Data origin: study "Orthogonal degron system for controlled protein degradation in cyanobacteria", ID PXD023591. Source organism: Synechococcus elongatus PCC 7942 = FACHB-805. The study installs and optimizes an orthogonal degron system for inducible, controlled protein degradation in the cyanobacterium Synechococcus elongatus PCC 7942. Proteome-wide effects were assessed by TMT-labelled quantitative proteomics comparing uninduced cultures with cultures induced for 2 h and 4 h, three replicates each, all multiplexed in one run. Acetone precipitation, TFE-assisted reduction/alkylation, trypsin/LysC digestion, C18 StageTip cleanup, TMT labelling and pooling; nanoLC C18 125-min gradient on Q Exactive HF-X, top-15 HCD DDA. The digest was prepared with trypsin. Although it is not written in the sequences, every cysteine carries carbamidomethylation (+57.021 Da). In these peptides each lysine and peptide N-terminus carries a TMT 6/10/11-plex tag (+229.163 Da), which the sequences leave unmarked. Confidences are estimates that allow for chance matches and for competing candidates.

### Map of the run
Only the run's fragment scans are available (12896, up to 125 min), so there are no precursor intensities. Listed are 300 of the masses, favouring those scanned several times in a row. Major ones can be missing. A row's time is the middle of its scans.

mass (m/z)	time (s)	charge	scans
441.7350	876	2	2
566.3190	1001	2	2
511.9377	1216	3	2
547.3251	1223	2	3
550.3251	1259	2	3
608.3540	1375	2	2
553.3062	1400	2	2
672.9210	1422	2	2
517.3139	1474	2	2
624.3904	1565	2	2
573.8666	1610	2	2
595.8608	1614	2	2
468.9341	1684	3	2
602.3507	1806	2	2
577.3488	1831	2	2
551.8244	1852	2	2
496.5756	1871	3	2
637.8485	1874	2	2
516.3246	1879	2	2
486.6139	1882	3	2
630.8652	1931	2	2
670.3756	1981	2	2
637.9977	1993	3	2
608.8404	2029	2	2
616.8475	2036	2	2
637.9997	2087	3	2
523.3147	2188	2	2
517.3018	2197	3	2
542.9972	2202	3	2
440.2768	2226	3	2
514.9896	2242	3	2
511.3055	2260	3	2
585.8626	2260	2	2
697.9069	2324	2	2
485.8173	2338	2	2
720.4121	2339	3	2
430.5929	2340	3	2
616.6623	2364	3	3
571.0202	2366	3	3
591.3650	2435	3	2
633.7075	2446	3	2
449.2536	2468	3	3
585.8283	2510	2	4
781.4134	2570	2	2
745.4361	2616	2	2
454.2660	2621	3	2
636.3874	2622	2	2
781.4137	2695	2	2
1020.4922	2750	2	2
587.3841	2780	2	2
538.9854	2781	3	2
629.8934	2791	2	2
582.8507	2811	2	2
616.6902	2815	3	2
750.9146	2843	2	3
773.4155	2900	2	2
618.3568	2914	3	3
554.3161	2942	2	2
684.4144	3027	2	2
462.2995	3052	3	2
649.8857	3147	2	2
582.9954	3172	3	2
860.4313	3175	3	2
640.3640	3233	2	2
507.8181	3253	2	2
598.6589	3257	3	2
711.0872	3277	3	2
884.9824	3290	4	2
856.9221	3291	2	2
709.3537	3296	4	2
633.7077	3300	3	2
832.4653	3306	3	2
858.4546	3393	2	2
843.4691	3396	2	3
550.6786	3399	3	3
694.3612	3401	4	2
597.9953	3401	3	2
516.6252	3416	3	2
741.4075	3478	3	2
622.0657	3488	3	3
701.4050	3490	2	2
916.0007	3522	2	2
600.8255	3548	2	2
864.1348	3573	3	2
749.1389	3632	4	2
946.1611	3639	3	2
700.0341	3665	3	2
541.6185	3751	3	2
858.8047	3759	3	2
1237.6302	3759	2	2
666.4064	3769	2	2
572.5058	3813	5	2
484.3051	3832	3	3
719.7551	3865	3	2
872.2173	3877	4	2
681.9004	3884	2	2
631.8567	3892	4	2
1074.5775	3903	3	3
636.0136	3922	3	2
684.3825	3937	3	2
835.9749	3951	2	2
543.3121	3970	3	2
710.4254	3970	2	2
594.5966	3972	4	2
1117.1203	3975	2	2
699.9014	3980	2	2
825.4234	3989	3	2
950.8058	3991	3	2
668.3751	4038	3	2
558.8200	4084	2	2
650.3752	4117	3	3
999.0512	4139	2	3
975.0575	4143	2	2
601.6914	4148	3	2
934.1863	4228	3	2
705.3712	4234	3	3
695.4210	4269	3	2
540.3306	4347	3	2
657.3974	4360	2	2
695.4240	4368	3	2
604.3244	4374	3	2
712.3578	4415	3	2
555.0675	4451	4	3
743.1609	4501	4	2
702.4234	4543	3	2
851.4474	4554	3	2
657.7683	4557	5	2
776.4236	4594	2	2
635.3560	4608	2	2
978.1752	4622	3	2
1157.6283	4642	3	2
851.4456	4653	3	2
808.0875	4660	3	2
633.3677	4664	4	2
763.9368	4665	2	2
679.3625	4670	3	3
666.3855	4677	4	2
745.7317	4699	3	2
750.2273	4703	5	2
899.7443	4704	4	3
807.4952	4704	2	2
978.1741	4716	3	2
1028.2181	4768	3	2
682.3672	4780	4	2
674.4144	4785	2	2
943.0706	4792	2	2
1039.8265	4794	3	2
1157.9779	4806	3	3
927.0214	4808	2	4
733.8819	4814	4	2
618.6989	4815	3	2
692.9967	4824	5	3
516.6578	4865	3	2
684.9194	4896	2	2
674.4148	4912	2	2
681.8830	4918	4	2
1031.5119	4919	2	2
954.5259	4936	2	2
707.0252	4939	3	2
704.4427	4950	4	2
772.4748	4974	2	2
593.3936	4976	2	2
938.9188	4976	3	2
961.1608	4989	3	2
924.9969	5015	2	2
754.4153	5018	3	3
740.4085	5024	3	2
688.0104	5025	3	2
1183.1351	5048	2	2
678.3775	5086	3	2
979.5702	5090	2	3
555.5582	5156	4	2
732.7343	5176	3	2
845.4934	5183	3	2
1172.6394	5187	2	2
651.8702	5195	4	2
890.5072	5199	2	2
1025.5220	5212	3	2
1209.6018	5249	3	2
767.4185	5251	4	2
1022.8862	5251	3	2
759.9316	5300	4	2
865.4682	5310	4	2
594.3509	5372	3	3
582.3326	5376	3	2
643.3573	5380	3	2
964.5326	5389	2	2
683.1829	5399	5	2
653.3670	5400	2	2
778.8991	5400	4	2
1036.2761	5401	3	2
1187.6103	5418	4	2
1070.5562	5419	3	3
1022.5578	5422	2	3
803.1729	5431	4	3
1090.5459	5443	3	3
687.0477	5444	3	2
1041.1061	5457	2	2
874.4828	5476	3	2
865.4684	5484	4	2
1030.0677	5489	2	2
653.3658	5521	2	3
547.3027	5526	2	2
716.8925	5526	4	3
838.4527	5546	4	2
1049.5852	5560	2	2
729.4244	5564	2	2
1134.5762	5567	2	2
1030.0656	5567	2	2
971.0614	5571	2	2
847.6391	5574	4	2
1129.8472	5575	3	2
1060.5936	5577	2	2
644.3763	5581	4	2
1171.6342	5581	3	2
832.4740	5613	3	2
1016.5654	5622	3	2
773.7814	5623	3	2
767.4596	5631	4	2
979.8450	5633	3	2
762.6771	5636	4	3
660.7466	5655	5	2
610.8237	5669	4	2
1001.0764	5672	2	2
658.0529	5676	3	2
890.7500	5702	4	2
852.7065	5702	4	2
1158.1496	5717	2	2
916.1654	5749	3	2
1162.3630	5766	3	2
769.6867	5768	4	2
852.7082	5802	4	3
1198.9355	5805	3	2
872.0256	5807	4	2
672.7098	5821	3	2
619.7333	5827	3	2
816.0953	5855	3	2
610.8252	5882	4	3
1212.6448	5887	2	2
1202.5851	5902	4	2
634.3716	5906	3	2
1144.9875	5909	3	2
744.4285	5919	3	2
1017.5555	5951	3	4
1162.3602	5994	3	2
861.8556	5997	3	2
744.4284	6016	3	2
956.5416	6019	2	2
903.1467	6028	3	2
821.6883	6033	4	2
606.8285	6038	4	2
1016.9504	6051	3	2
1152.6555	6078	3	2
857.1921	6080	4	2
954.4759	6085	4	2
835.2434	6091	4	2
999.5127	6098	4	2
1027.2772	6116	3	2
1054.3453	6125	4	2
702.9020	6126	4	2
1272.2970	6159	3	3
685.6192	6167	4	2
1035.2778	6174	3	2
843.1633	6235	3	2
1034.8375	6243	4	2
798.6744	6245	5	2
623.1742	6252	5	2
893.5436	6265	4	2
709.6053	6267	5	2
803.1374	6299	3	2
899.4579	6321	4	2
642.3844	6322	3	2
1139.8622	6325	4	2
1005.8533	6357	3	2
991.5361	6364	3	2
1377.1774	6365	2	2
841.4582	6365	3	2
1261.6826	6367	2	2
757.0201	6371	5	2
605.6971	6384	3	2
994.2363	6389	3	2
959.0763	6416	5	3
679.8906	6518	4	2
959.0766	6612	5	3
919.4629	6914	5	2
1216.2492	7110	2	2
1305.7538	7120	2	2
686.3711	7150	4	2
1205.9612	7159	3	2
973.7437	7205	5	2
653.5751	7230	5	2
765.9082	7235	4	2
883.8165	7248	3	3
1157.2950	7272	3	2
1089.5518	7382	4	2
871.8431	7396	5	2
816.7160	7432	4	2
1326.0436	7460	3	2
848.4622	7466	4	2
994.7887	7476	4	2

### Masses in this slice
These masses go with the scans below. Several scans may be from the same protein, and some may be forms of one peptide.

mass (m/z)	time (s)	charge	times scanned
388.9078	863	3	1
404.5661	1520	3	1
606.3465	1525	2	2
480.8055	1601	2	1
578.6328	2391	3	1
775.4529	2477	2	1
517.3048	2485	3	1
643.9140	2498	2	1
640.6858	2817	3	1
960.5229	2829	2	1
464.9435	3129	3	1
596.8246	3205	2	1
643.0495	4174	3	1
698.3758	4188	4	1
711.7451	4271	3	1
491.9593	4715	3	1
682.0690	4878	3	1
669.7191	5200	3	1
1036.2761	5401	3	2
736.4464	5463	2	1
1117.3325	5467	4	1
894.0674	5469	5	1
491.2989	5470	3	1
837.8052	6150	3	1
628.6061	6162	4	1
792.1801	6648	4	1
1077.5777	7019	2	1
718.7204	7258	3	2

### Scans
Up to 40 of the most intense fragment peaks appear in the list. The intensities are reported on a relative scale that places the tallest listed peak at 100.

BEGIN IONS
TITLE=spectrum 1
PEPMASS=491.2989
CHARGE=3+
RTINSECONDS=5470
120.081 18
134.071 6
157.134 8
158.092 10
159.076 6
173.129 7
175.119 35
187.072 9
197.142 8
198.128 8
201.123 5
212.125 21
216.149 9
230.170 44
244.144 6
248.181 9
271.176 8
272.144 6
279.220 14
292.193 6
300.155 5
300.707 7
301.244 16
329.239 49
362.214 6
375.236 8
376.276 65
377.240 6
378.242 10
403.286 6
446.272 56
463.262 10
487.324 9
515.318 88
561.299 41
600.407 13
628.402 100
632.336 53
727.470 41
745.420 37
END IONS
Peak annotations: b3 = 628.402, b2 = 515.318, y4 = 446.272, y6 = 632.336, b1 = 329.239, whole tag = 230.170, b4 = 727.470, y5 = 561.299, y7 = 745.420, y1 = 175.119, a1 = 301.244, a3 = 600.407, y1-17 = 158.092, AD internal = 187.072, a2 = 487.324, y3 = 375.236, y2-17 = 271.176, SL-28 internal = 173.129, y5-18^2 = 272.144, AS internal = 159.076, LAD internal = 300.155, SL internal = 201.123
Top candidate: VWLVLADASLR (0.99)
From: TPR repeat (Synpcc7942_0531, Q31QV6)

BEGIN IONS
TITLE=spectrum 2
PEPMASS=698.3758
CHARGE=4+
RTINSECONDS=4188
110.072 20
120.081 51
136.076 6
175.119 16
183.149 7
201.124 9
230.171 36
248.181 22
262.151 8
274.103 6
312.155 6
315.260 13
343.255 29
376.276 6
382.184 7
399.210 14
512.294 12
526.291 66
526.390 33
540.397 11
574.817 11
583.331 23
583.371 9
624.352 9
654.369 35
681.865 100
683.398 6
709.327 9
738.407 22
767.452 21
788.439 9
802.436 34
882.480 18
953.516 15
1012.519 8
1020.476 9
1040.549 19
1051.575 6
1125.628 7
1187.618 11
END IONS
Peak annotations: b11^2 = 681.865, b8^2 = 526.291, imm. F = 120.081, whole tag = 230.171, y6 = 654.369, b13^2 = 802.436, b1 = 343.255, y5 = 583.331, b12^2 = 738.407, y7 = 767.452, imm. H = 110.072, y10 = 1040.549, y8 = 882.480, y1 = 175.119, y9 = 953.516, y3 = 399.210, a1 = 315.260, y4 = 512.294, b9^2 = 574.817, y11 = 1187.618, b10^2 = 624.352, y2 = 262.151, b17^2 = 1012.519, y3-17 = 382.184, DPV internal = 312.155, b8 = 1051.575, b5 = 683.398, SAD internal = 274.103
Top candidate: LPAGDRPDPVDLQFSADLAALHSR (0.99)
From: Rqc2 homolog RqcH (rqcH, Q31PG3)

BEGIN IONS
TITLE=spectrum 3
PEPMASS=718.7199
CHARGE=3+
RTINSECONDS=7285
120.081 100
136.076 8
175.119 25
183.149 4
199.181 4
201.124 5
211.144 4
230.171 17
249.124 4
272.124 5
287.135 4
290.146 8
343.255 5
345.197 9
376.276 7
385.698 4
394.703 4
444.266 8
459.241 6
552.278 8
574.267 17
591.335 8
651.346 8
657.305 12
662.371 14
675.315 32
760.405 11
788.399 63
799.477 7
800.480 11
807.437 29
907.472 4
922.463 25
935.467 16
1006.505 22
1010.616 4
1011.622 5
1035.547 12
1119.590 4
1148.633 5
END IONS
Peak annotations: imm. F = 120.081, b6 = 788.399, b5 = 675.315, y7 = 807.437, y1 = 175.119, y8 = 922.463, b8 = 1006.505, b4 = 574.267, whole tag = 230.171, b7 = 935.467, y9 = 1035.547, b5-18 = 657.305, a6 = 760.405, y5 = 651.346, y4 = 552.278, b3 = 459.241, VT internal = 201.124, DGV internal = 272.124, y10 = 1148.633, y2-17 = 287.135, TF internal = 249.124, a7 = 907.472, b9 = 1119.590
Top candidate: GGDDTLFALIDGVVTFER (0.99)
From: Large ribosomal subunit protein bL27 (rpmA, Q9Z3H6)

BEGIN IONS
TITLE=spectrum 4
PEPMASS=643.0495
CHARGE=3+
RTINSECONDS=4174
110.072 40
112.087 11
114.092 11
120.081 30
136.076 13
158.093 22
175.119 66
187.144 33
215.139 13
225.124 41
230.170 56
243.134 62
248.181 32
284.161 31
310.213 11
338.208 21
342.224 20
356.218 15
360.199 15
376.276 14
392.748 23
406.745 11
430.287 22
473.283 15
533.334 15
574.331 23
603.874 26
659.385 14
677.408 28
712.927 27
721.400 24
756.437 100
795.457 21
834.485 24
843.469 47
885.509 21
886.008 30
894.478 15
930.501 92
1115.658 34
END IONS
Peak annotations: y1 = 175.119, whole tag = 230.170, y11 = 1115.658, imm. F = 120.081, b10^2 = 677.408, b11^2 = 712.927, b9^2 = 603.874, y8 = 834.485, y7 = 721.400, y6 = 574.331, y1-17 = 158.093, b2 = 430.287, b5-17 = 795.457, b4^2 = 342.224, b5^2 = 406.745, imm. R-17 = 112.087
Top candidate: LSPREPAILFALGSAR (0.99)
From: TPR repeat (Synpcc7942_0531, Q31QV6)

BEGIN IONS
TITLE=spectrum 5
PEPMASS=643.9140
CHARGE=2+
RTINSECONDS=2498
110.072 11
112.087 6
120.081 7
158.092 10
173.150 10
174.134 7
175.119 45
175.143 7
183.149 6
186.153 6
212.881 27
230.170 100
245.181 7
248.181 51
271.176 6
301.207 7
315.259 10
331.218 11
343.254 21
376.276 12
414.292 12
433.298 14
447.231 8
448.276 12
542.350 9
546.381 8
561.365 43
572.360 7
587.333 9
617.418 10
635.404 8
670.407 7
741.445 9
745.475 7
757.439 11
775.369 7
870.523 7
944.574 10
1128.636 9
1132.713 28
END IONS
Peak annotations: whole tag = 230.170, b1 = 343.254, y2 = 433.298, b2 = 414.292, y1 = 376.276, y4 = 617.418, a1 = 315.259, y7 = 944.574, b3 = 542.350, b5 = 741.445, y3 = 546.381, parent-17^2 = 635.404, b4 = 670.407, y5 = 745.475
Top candidate: LAQQALGK (0.99)
From: TPR repeat (Synpcc7942_0531, Q31QV6)

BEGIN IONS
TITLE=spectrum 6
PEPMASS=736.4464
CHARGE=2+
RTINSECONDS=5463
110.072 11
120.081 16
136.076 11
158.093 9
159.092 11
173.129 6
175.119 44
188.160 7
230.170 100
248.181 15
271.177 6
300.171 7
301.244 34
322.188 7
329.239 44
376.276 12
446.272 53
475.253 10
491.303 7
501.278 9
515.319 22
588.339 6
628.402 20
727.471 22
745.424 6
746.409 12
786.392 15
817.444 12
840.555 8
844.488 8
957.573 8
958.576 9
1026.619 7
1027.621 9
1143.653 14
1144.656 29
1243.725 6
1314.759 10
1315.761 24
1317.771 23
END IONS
Same neutral mass as scan 1, at another charge and at about the same time. Shared peaks include that scan's b1, b2, b3, b4, y1, y4 and y7.
Peak annotations: whole tag = 230.170, y4 = 446.272, b1 = 329.239, y1 = 175.119, a1 = 301.244, b2 = 515.319, b4 = 727.471, b3 = 628.402, y10 = 1143.653, imm. W = 159.092, y1-17 = 158.093, b7+i = 1027.621, y9+i = 958.576, y8 = 844.488, y9 = 957.573, b5 = 840.555, b7 = 1026.619, WL internal = 300.171, y2-17 = 271.177, y7 = 745.424
Top candidate: VWLVLADASLR (0.99)
From: TPR repeat (Synpcc7942_0531, Q31QV6)

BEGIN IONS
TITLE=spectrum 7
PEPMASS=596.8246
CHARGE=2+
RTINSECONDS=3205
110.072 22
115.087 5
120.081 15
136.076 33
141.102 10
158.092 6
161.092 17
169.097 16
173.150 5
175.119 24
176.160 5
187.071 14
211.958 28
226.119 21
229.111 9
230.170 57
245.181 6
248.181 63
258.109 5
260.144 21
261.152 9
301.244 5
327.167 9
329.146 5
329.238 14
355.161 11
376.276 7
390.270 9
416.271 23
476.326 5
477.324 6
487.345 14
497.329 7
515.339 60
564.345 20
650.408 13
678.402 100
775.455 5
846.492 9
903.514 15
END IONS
Peak annotations: b4 = 678.402, b3 = 515.339, whole tag = 230.170, imm. Y = 136.076, b2 = 416.271, PAG internal = 226.119, y2 = 161.092, PA internal = 169.097, b7 = 903.514, a3 = 487.345, b1 = 329.238, GE internal = 187.071, a4 = 650.408, PAGE internal = 355.161, PA-28 internal = 141.102, b6 = 846.492, b3-18 = 497.329, AGE internal = 258.109, a1 = 301.244, b5 = 775.455, y4-18 = 329.146
Top candidate: VSVYPAGEAA (0.99)
From: Large ribosomal subunit protein bL27 (rpmA, Q9Z3H6)

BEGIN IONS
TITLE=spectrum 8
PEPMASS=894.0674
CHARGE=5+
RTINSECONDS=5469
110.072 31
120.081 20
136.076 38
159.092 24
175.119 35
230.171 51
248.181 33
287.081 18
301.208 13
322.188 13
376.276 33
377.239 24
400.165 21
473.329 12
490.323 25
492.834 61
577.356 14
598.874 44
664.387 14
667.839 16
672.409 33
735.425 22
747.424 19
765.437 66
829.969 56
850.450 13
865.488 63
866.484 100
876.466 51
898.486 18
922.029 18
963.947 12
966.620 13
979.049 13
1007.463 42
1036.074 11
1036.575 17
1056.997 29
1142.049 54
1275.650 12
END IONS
Peak annotations: b11^2 = 865.488, b5^2 = 492.834, b10^2 = 829.969, y19^2 = 1142.049, whole tag = 230.171, b7^2 = 598.874, y16^2 = 1007.463, imm. Y = 136.076, y1 = 175.119, b8^2 = 672.409, y17^2 = 1056.997, imm. W = 159.092, imm. F = 120.081, b12^2 = 922.029, b14^2+i = 1036.575, y10^2 = 667.839, b1 = 301.208, b13^2 = 979.049, y15^2 = 963.947, b14^2 = 1036.074
Top candidate: AVQVKPDFWEAINNLGLVSYEQGDRNQALNYWNR (0.90)
From: TPR repeat (Synpcc7942_0531, Q31QV6)

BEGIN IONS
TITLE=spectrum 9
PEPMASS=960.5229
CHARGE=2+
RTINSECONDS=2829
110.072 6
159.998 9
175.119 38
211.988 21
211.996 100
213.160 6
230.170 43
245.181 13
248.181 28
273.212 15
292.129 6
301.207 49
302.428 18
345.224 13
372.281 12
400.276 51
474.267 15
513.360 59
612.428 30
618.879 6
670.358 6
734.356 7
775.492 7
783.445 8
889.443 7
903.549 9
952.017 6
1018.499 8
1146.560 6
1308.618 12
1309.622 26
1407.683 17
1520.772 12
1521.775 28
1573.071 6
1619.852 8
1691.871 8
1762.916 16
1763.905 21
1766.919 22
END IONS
Peak annotations: b3 = 513.360, b2 = 400.276, b1 = 301.207, whole tag = 230.170, y1 = 175.119, b4 = 612.428, y12 = 1407.683, a1 = 273.212, y4 = 474.267, y3 = 345.224, y11 = 1308.618, a2 = 372.281, y13 = 1520.772, b6 = 903.549, y14 = 1619.852, y8 = 889.443, b5 = 775.492, parent-17^2 = 952.017, VL internal = 213.160, YQ internal = 292.129
Top candidate: AVLVYQQGQTEEAVR (0.99)
From: TPR repeat (Synpcc7942_0531, Q31QV6)

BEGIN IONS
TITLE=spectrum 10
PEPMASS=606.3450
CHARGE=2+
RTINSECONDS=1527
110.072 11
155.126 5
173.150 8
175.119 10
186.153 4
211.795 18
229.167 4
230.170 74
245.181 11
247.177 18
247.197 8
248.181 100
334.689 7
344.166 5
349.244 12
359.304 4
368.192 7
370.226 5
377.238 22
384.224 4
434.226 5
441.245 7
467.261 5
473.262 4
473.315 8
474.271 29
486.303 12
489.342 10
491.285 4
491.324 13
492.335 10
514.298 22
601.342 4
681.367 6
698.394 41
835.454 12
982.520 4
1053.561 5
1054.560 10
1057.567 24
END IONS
Peak annotations: whole tag = 230.170, y7 = 698.394, b1 = 377.238, b2 = 514.298, a1 = 349.244, y8 = 835.454, a2 = 486.303, imm. H = 110.072, y1 = 175.119, b4^2 = 334.689, b6^2 = 441.245, PGVN internal = 368.192, y7-17 = 681.367, PGVNV internal = 467.261, b5^2 = 384.224, y6 = 601.342
Top candidate: FHPGVNVGR (0.99)
From: Large ribosomal subunit protein bL27 (rpmA, Q9Z3H6)

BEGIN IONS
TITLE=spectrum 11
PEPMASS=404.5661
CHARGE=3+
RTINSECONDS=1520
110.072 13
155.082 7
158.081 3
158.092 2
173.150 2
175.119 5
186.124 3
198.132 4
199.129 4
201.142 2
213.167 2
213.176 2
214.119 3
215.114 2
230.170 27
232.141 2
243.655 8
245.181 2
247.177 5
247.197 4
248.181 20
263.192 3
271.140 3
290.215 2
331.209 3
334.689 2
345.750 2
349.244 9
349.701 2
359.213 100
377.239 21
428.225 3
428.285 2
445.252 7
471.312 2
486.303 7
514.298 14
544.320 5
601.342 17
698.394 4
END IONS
Same neutral mass as scan 10, at another charge and at about the same time. Recurring here: that scan's b1, b2, b4^2, y1, y6 and y7.
Peak annotations: whole tag = 230.170, b1 = 377.239, y6 = 601.342, b2 = 514.298, imm. H = 110.072, a1 = 349.244, y4 = 445.252, a2 = 486.303, y5 = 544.320, y1 = 175.119, y7 = 698.394, GVN internal = 271.140, y4-17 = 428.225, y3 = 331.209, y2-17 = 215.114, y1-17 = 158.092, y2 = 232.141, y7^2 = 349.701, b4^2 = 334.689
Top candidate: FHPGVNVGR (0.99)
From: Large ribosomal subunit protein bL27 (rpmA, Q9Z3H6)

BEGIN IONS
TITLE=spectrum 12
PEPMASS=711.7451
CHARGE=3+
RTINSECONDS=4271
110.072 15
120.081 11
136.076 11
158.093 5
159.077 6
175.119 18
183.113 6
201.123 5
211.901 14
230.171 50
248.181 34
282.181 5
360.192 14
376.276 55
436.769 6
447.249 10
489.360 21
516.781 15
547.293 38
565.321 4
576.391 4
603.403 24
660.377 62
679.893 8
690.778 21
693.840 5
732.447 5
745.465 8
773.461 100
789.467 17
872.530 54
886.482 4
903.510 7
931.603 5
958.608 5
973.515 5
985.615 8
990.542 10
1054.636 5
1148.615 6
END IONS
Peak annotations: b5 = 773.461, b4 = 660.377, y1 = 376.276, b6 = 872.530, whole tag = 230.171, b3 = 547.293, y3 = 603.403, y2 = 489.360, y5 = 789.467, y7 = 990.542, a5 = 745.465, b7 = 985.615, y6 = 903.510, SA internal = 159.077, y9 = 1148.615, IS-18 internal = 183.113, y4 = 732.447, y7-17 = 973.515, b8-18 = 1054.636, IS internal = 201.123, y6-17 = 886.482
Top candidate: TTDLLVISASNGENLK (0.99)
From: NADPH-dependent FMN reductase-like domain-containing protein (Synpcc7942_1375, Q31NG4)

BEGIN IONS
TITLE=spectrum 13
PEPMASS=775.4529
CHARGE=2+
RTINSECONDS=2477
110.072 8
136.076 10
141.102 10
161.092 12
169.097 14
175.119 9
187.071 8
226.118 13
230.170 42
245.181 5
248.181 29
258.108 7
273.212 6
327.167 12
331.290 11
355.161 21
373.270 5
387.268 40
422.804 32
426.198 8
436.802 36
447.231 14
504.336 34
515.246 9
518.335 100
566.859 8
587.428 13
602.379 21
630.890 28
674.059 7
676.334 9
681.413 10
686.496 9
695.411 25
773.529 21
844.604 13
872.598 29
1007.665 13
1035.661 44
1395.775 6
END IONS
Against scan 7, this peptide measures about 357.26 Da heavier. Recurring here: that scan's y2. Moved by the same mass: that scan's b1 to 686.496 (b2 here), b2 to 773.529 (b3 here), b3 to 872.598 (b4 here), b4 to 1035.661 (b5 here).
Peak annotations: b5^2 = 518.335, b5 = 1035.661, whole tag = 230.170, b4 = 872.598, b8^2 = 630.890, b9^2 = 695.411, b7^2 = 602.379, b3 = 773.529, PAGE internal = 355.161, PA internal = 169.097, b1 = 587.428, a5 = 1007.665, a4 = 844.604, PAG internal = 226.118, y2 = 161.092, imm. Y = 136.076, PA-28 internal = 141.102, b2 = 686.496, y6 = 515.246, GE internal = 187.071, PAGEA internal = 426.198, b6^2 = 566.859, AGE internal = 258.108
Top candidate: KVSVYPAGEAA (0.99)
From: Large ribosomal subunit protein bL27 (rpmA, Q9Z3H6)

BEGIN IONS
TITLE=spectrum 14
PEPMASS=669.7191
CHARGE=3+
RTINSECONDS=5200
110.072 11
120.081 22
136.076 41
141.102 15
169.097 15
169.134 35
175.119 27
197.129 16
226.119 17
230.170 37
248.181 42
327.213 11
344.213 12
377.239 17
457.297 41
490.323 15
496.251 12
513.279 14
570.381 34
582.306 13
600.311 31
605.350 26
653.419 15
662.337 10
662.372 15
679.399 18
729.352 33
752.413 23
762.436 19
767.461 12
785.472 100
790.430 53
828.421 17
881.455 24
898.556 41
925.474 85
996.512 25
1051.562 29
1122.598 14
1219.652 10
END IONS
Peak annotations: b5 = 785.472, y9 = 925.474, b6 = 898.556, b2 = 457.297, whole tag = 230.170, PV-28 internal = 169.134, b3 = 570.381, y7 = 729.352, y6 = 600.311, y1 = 175.119, y10 = 996.512, y8 = 828.421, PV internal = 197.129, AP-28 internal = 141.102, b4-18 = 653.419, AP internal = 169.097, y5 = 513.279, b1 = 344.213, b5-18 = 767.461, y5-17 = 496.251
Top candidate: NLLTNLLAPVESPSGPR (0.99)
From: Methionine aminopeptidase (map, Q31KE3)

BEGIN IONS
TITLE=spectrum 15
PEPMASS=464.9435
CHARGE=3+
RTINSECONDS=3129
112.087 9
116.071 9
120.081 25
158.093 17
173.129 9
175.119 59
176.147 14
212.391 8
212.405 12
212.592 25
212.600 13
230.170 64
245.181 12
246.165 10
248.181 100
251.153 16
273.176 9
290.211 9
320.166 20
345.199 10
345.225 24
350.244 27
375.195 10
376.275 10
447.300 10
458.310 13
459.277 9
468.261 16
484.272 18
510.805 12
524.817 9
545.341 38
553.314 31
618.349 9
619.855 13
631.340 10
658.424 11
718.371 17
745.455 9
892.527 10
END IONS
Peak annotations: whole tag = 230.170, y1 = 175.119, y5 = 545.341, b8^2 = 553.314, imm. F = 120.081, y3 = 345.225, b2-17 = 484.272, b4-17 = 718.371, y1-17 = 158.093, b6^2 = 468.261, b2^2 = 251.153, y4 = 458.310, y6 = 658.424, b3-17 = 631.340, y8 = 892.527, b1 = 345.199, y7 = 745.455, imm. R-17 = 112.087, y5^2 = 273.176, y9^2 = 524.817
Top candidate: DRFSLSLGLR (0.99)
From: Rqc2 homolog RqcH (rqcH, Q31PG3)

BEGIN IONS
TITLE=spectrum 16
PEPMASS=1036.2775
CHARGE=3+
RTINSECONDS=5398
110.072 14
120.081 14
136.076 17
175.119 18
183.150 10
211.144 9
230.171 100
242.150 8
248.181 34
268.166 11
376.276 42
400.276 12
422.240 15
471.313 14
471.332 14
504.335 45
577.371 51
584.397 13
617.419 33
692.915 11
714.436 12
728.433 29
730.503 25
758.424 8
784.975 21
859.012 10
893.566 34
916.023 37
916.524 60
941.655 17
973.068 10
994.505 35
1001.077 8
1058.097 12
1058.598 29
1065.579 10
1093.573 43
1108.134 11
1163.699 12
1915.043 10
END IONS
Peak annotations: whole tag = 230.171, b14^2+i = 916.524, b7^2 = 577.371, y2 = 504.335, y1 = 376.276, b14^2 = 916.023, y5 = 893.566, y3 = 617.419, b11^2 = 728.433, b17^2+i = 1058.598, y4 = 730.503, b12^2 = 784.975, imm. Y = 136.076, b5 = 941.655, b5^2 = 471.332, b3 = 471.313, imm. F = 120.081, b4 = 584.397, y8 = 1163.699, b2 = 400.276, b17^2 = 1058.097, b10^2 = 692.915, b16^2 = 1001.077, IQ internal = 242.150
Top candidate: GLAIKPDSSGALFDLGNVYLIQK (0.99)
From: TPR repeat (Synpcc7942_0531, Q31QV6)

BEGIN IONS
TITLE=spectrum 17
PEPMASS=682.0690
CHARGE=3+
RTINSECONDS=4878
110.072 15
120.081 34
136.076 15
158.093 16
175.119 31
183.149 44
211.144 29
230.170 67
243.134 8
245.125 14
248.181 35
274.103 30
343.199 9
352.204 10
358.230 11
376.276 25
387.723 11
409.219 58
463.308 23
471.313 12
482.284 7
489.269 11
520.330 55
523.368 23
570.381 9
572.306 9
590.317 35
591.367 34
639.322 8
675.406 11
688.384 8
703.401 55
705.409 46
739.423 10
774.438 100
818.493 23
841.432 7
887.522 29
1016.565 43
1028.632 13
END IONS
Peak annotations: b6 = 774.438, whole tag = 230.170, y3 = 520.330, b5 = 703.401, y5 = 705.409, PI-28 internal = 183.149, b8 = 1016.565, b4 = 590.317, y4 = 591.367, b7 = 887.522, PI internal = 211.144, y1 = 376.276, y2 = 463.308, y6 = 818.493, y8 = 1028.632, b3 = 489.269, b2 = 358.230, a5 = 675.406, b4-18 = 572.306, y5-17 = 688.384, IE internal = 243.134
Top candidate: AGMTLAIEPILNAGSK (0.99)
From: Methionine aminopeptidase (map, Q31KE3)

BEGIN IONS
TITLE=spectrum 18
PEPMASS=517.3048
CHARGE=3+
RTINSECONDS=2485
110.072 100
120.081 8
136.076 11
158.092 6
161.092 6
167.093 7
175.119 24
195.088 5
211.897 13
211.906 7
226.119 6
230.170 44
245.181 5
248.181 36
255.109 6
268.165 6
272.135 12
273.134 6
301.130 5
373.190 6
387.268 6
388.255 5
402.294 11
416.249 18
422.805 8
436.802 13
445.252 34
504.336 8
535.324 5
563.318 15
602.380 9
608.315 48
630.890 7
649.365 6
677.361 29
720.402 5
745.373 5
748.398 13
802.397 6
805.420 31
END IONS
The same neutral mass as scan 13, in a different charge state and at about the same time. Recurring here: scan 13's b7^2, b8^2 and y2.
Peak annotations: whole tag = 230.170, b4^2 = 436.802, imm. Y = 136.076, b7^2 = 602.380, b8^2 = 630.890, y2 = 161.092, b3^2 = 387.268
Top candidate: KVSVYPAGEAA (0.90)
From: Large ribosomal subunit protein bL27 (rpmA, Q9Z3H6)
Probable co-eluting peptide: WFNAGHYGVNR [z=3] - y1 = 175.119, y4 = 445.252, b2 = 563.318, y5 = 608.315, b3 = 677.361, y6 = 745.373, b4 = 748.398, y7 = 802.397, b5 = 805.420

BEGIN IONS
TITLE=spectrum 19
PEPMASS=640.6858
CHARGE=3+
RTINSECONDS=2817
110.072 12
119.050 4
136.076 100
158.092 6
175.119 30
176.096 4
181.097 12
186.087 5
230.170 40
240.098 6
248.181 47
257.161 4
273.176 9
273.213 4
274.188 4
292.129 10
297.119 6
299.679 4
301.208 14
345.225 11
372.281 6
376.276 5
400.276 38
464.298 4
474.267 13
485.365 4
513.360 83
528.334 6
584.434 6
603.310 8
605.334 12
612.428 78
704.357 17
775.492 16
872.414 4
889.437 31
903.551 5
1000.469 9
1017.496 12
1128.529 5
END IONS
Same neutral mass as scan 9, at another charge and at about the same time. The peaks in common include scan 9's b3, b4, b5, b6, y1, y3, y4 and y8.
Peak annotations: imm. Y = 136.076, b3 = 513.360, b4 = 612.428, whole tag = 230.170, b2 = 400.276, y8 = 889.437, y1 = 175.119, y6 = 704.357, b5 = 775.492, b1 = 301.208, y4 = 474.267, y9 = 1017.496, y3 = 345.225, YQ internal = 292.129, y9-17 = 1000.469, y5 = 603.310, a4 = 584.434, y1-17 = 158.092, a2 = 372.281, QG internal = 186.087, b6 = 903.551, y10-17 = 1128.529, a3 = 485.365, y2-17 = 257.161, a1 = 273.213, y8-17 = 872.414, y2 = 274.188
Top candidate: AVLVYQQGQTEEAVR (0.99)
From: TPR repeat (Synpcc7942_0531, Q31QV6)

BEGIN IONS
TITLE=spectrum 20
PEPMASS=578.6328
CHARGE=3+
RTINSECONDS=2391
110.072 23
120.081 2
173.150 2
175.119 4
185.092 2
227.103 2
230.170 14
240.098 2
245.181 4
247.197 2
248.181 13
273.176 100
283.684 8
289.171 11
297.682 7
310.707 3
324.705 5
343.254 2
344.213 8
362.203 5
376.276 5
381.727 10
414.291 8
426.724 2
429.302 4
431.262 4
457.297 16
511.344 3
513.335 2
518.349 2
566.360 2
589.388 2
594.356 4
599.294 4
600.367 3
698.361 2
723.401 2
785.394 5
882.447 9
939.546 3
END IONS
Peak annotations: imm. H = 110.072, b2 = 457.297, whole tag = 230.170, b3-17^2 = 289.171, y7 = 882.447, b1 = 344.213, b3^2 = 297.682, b4^2 = 362.203, y6 = 785.394, a2 = 429.302, y1 = 175.119, b3 = 594.356, y4 = 599.294, b5^2 = 426.724, b4 = 723.401, imm. F = 120.081, a3 = 566.360, y5 = 698.361
Top candidate: NLHEEPSVFNYR (0.99)
From: Methionine aminopeptidase (map, Q31KE3)

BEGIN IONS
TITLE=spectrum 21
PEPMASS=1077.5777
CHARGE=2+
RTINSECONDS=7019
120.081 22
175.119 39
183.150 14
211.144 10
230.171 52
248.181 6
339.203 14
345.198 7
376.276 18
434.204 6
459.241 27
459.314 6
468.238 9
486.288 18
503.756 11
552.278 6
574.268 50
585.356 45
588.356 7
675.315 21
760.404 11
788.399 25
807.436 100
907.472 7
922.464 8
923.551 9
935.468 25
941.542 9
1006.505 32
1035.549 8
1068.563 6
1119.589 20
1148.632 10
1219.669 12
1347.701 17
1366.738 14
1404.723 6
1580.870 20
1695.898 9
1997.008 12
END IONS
Same neutral mass as scan 3, in a different charge state, but 4 min earlier. Recurring here: scan 3's b8, b9, y1, y4, y7, y8, y9 and y10.
Peak annotations: y7 = 807.436, whole tag = 230.171, b4 = 574.268, y1 = 175.119, b8 = 1006.505, b3 = 459.241, b6 = 788.399, b7 = 935.468, imm. F = 120.081, b5 = 675.315, b9 = 1119.589, y14 = 1580.870, b11 = 1347.701, y12 = 1366.738, y11 = 1219.669, a6 = 760.404, y10 = 1148.632, y15 = 1695.898, y9 = 1035.549, y8 = 922.464, a7 = 907.472, b12 = 1404.723, y4 = 552.278, parent-18^2 = 1068.563, y3-17 = 434.204
Top candidate: GGDDTLFALIDGVVTFER (0.90)
From: Large ribosomal subunit protein bL27 (rpmA, Q9Z3H6)

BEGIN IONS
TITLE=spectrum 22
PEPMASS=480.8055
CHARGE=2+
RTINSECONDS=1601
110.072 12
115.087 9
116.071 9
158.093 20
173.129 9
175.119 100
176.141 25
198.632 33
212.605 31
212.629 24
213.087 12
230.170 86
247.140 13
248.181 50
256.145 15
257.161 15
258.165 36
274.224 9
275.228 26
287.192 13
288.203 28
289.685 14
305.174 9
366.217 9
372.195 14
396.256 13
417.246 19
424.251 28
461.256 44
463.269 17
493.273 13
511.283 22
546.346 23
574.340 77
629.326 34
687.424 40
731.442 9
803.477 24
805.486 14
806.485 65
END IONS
Peak annotations: y1 = 175.119, whole tag = 230.170, b4 = 574.340, b3 = 461.256, b5 = 687.424, a4 = 546.346, y1-17 = 158.093, y2-17 = 257.161
Top candidate: SGSIIVR (0.99)
From: Large ribosomal subunit protein bL27 (rpmA, Q9Z3H6)

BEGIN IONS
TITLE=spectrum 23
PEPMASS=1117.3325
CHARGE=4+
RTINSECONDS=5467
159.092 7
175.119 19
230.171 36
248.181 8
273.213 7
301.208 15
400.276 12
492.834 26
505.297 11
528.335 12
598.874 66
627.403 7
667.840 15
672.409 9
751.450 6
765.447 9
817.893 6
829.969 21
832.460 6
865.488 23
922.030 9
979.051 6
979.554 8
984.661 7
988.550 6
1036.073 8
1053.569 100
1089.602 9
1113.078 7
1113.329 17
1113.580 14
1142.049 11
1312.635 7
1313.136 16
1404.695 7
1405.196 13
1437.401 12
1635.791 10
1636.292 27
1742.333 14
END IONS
The same neutral mass as scan 8, in a different charge state and at about the same time. Recurring here: scan 8's b10^2, b11^2, b12^2, b13^2, b14^2, y1, y10^2 and y19^2.
Peak annotations: b7^2 = 598.874, whole tag = 230.171, y27^2+i = 1636.292, b5^2 = 492.834, b11^2 = 865.488, b10^2 = 829.969, y1 = 175.119, parent-17^4+i = 1113.329, y22^2+i = 1313.136, y10^2 = 667.840, b1 = 301.208, parent-17^4+2i = 1113.580, y24^2+i = 1405.196, b3 = 528.335, b2 = 400.276, y19^2 = 1142.049, y27^2 = 1635.791, b12^2 = 922.030, b9^2 = 765.447, b8^2 = 672.409, b14^2 = 1036.073, b13^2+i = 979.554, y22^2 = 1312.635, b5 = 984.661, a1 = 273.213, b4 = 627.403, imm. W = 159.092, parent-17^4 = 1113.078, y24^2 = 1404.695, y13^2 = 817.893, b13^2 = 979.051
Top candidate: AVQVKPDFWEAINNLGLVSYEQGDRNQALNYWNR (0.99)
From: TPR repeat (Synpcc7942_0531, Q31QV6)

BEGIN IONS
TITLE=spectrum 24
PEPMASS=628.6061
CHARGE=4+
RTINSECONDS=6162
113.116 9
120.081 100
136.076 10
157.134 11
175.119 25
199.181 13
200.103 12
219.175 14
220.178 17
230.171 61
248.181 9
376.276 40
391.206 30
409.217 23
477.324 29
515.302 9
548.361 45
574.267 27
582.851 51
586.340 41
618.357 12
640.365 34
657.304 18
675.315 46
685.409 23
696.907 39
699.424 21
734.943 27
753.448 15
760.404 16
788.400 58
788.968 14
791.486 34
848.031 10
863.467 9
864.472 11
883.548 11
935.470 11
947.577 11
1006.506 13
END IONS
Against scan 21, the neutral mass is about 357.25 Da heavier. The peaks in common include that scan's b4, b5, b6, b7 and b8.
Peak annotations: imm. F = 120.081, whole tag = 230.171, b6 = 788.400, y8^2 = 582.851, b5 = 675.315, y1 = 376.276, y10^2 = 696.907, y9^2 = 640.365, b4 = 574.267, b5-18 = 657.304, a6 = 760.404, y11^2 = 753.448, y12^2 = 788.968, b8 = 1006.506, b7 = 935.470
Top candidate: GGDDTLFALIDGVVTFERK (0.99)
From: Large ribosomal subunit protein bL27 (rpmA, Q9Z3H6)

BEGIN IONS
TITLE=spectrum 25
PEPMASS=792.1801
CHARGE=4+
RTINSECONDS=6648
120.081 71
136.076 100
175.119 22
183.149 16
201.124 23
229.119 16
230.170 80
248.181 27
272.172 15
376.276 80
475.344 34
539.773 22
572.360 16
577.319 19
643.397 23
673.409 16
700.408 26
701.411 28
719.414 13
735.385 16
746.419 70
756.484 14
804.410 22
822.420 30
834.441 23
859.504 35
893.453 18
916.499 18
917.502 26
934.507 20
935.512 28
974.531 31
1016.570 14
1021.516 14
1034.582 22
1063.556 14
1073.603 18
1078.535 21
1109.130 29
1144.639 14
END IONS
Peak annotations: imm. Y = 136.076, whole tag = 230.170, imm. F = 120.081, y6 = 746.419, y7 = 859.504, y8 = 974.531, b6 = 822.420, TV internal = 201.124, b6-18 = 804.410, y1 = 175.119, b9 = 1078.535, b3 = 577.319, b7 = 893.453, y9 = 1073.603, LD internal = 229.119, b5 = 735.385, y2 = 272.172, b8 = 1021.516, y10 = 1144.639
Top candidate: FAETGSAQGLTSTVLDLTAVDLPLYTPR (0.90)
From: NADPH-dependent FMN reductase-like domain-containing protein (Synpcc7942_1375, Q31NG4)

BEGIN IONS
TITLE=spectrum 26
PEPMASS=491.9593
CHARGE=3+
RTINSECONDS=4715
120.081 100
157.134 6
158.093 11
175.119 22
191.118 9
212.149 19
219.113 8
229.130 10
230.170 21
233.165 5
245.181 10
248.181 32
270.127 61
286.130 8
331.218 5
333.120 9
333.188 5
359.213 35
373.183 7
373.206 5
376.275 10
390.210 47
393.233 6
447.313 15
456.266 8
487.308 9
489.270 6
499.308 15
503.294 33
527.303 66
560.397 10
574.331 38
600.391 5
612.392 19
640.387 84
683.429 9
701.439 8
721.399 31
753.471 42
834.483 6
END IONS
Relative to scan 4, this peptide measures about 453.27 Da lighter. Recurring here: scan 4's y1, y6, y7 and y8.
Peak annotations: imm. F = 120.081, b4 = 640.387, b3 = 527.303, y4 = 390.210, b5 = 753.471, y6 = 574.331, b1 = 359.213, y5 = 503.294, y7 = 721.399, y1 = 175.119, whole tag = 230.170, a4 = 612.392, a3 = 499.308, y1-17 = 158.093, y2-17 = 229.130, FA-28 internal = 191.118, b2 = 456.266, FA internal = 219.113, y4-17 = 373.183, y8 = 834.483, y3 = 333.188, a1 = 331.218
Top candidate: EPAILFALGSAR (0.99)
From: TPR repeat (Synpcc7942_0531, Q31QV6)

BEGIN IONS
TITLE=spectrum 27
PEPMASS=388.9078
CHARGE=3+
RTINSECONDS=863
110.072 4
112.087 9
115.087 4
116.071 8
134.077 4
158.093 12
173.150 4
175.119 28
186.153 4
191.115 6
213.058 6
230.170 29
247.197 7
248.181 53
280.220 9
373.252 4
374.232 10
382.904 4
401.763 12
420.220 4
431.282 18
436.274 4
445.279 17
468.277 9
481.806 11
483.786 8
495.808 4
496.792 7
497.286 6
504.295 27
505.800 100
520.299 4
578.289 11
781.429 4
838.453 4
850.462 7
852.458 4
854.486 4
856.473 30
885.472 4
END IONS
Peak annotations: whole tag = 230.170, y1 = 175.119, b5^2 = 445.279, b4^2 = 401.763, y1-17 = 158.093, y6 = 578.289, imm. R-17 = 112.087, b5-18^2 = 436.274, b3^2 = 373.252, y4 = 420.220, b6^2 = 495.808, parent-18^3 = 382.904
Top candidate: KGTGSTR (0.99)
From: Large ribosomal subunit protein bL27 (rpmA, Q9Z3H6)

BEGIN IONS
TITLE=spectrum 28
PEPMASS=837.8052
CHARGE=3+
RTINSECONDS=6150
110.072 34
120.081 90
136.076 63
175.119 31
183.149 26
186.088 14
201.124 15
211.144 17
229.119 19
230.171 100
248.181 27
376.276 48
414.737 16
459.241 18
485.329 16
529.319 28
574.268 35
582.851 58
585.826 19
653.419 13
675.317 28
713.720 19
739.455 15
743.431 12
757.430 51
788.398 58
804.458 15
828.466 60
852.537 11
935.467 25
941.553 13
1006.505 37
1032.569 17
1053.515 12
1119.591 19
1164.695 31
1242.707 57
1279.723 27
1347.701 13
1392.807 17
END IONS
The same neutral mass as scan 24, in a different charge state and at about the same time. Recurring here: that scan's b4, b5, b6, b7, b8, y1 and y8^2.
Peak annotations: whole tag = 230.171, imm. F = 120.081, b6 = 788.398, y8^2 = 582.851, y1 = 376.276, b8 = 1006.505, b4 = 574.268, y8 = 1164.695, b5 = 675.317, y9 = 1279.723, b7 = 935.467, b9 = 1119.591, ID internal = 229.119, b3 = 459.241, y10 = 1392.807, VT internal = 201.124, b11 = 1347.701
Top candidate: GGDDTLFALIDGVVTFERK (0.99)
From: Large ribosomal subunit protein bL27 (rpmA, Q9Z3H6)

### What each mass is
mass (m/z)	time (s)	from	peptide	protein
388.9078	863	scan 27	KGTGSTR	rpmA
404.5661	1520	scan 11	FHPGVNVGR	rpmA
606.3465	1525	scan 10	FHPGVNVGR	rpmA
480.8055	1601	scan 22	SGSIIVR	rpmA
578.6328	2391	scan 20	NLHEEPSVFNYR	map
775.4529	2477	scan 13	KVSVYPAGEAA	rpmA
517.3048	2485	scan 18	KVSVYPAGEAA	rpmA
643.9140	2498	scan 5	LAQQALGK	TPR repeat (Q31QV6)
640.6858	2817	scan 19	AVLVYQQGQTEEAVR	TPR repeat (Q31QV6)
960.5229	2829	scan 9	AVLVYQQGQTEEAVR	TPR repeat (Q31QV6)
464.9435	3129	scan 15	DRFSLSLGLR	rqcH
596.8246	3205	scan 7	VSVYPAGEAA	rpmA
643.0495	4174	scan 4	LSPREPAILFALGSAR	TPR repeat (Q31QV6)
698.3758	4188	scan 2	LPAGDRPDPVDLQFSADLAALHSR	rqcH
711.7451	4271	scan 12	TTDLLVISASNGENLK	NADPH-dependent FMN reductase-like domain-containing protein (Q31NG4)
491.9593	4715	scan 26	EPAILFALGSAR	TPR repeat (Q31QV6)
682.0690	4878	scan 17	AGMTLAIEPILNAGSK	map
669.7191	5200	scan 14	NLLTNLLAPVESPSGPR	map
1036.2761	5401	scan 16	GLAIKPDSSGALFDLGNVYLIQK	TPR repeat (Q31QV6)
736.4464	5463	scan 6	VWLVLADASLR	TPR repeat (Q31QV6)
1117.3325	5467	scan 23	AVQVKPDFWEAINNLGLVSYEQGDRNQALNYWNR	TPR repeat (Q31QV6)
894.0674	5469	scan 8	AVQVKPDFWEAINNLGLVSYEQGDRNQALNYWNR	TPR repeat (Q31QV6)
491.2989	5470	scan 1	VWLVLADASLR	TPR repeat (Q31QV6)
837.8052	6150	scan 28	GGDDTLFALIDGVVTFERK	rpmA
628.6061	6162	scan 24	GGDDTLFALIDGVVTFERK	rpmA
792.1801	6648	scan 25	FAETGSAQGLTSTVLDLTAVDLPLYTPR	NADPH-dependent FMN reductase-like domain-containing protein (Q31NG4)
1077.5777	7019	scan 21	GGDDTLFALIDGVVTFER	rpmA
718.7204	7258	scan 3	GGDDTLFALIDGVVTFER	rpmA

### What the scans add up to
- Scans 1, 4, 5, 6, 8, 9, 16, 19, 23 and 26: 7 peptides of TPR repeat (Synpcc7942_0531, Q31QV6). These scans cover residues 78-88, 105-120, 136-158, 170-203 and 219-241 of its 287 residues.
- Scans 2 and 15: 2 peptides of Rqc2 homolog RqcH (rqcH, Q31PG3). These scans cover residues 32-41 and 504-527 of its 584 residues.
- Scans 3, 7, 10, 11, 13, 18, 21, 22, 24, 27 and 28: 7 peptides of Large ribosomal subunit protein bL27 (rpmA, Q9Z3H6). These scans cover residues 5-11, 33-39, 45-72 and 78-88 of its 88 residues.
- Scans 12 and 25: 2 peptides of NADPH-dependent FMN reductase-like domain-containing protein (Synpcc7942_1375, Q31NG4). These scans cover residues 2-17 and 22-49 of its 173 residues.
- Scans 14, 17 and 20: 3 peptides of Methionine aminopeptidase (map, Q31KE3). These scans cover residues 2-18, 198-209 and 220-235 of its 277 residues.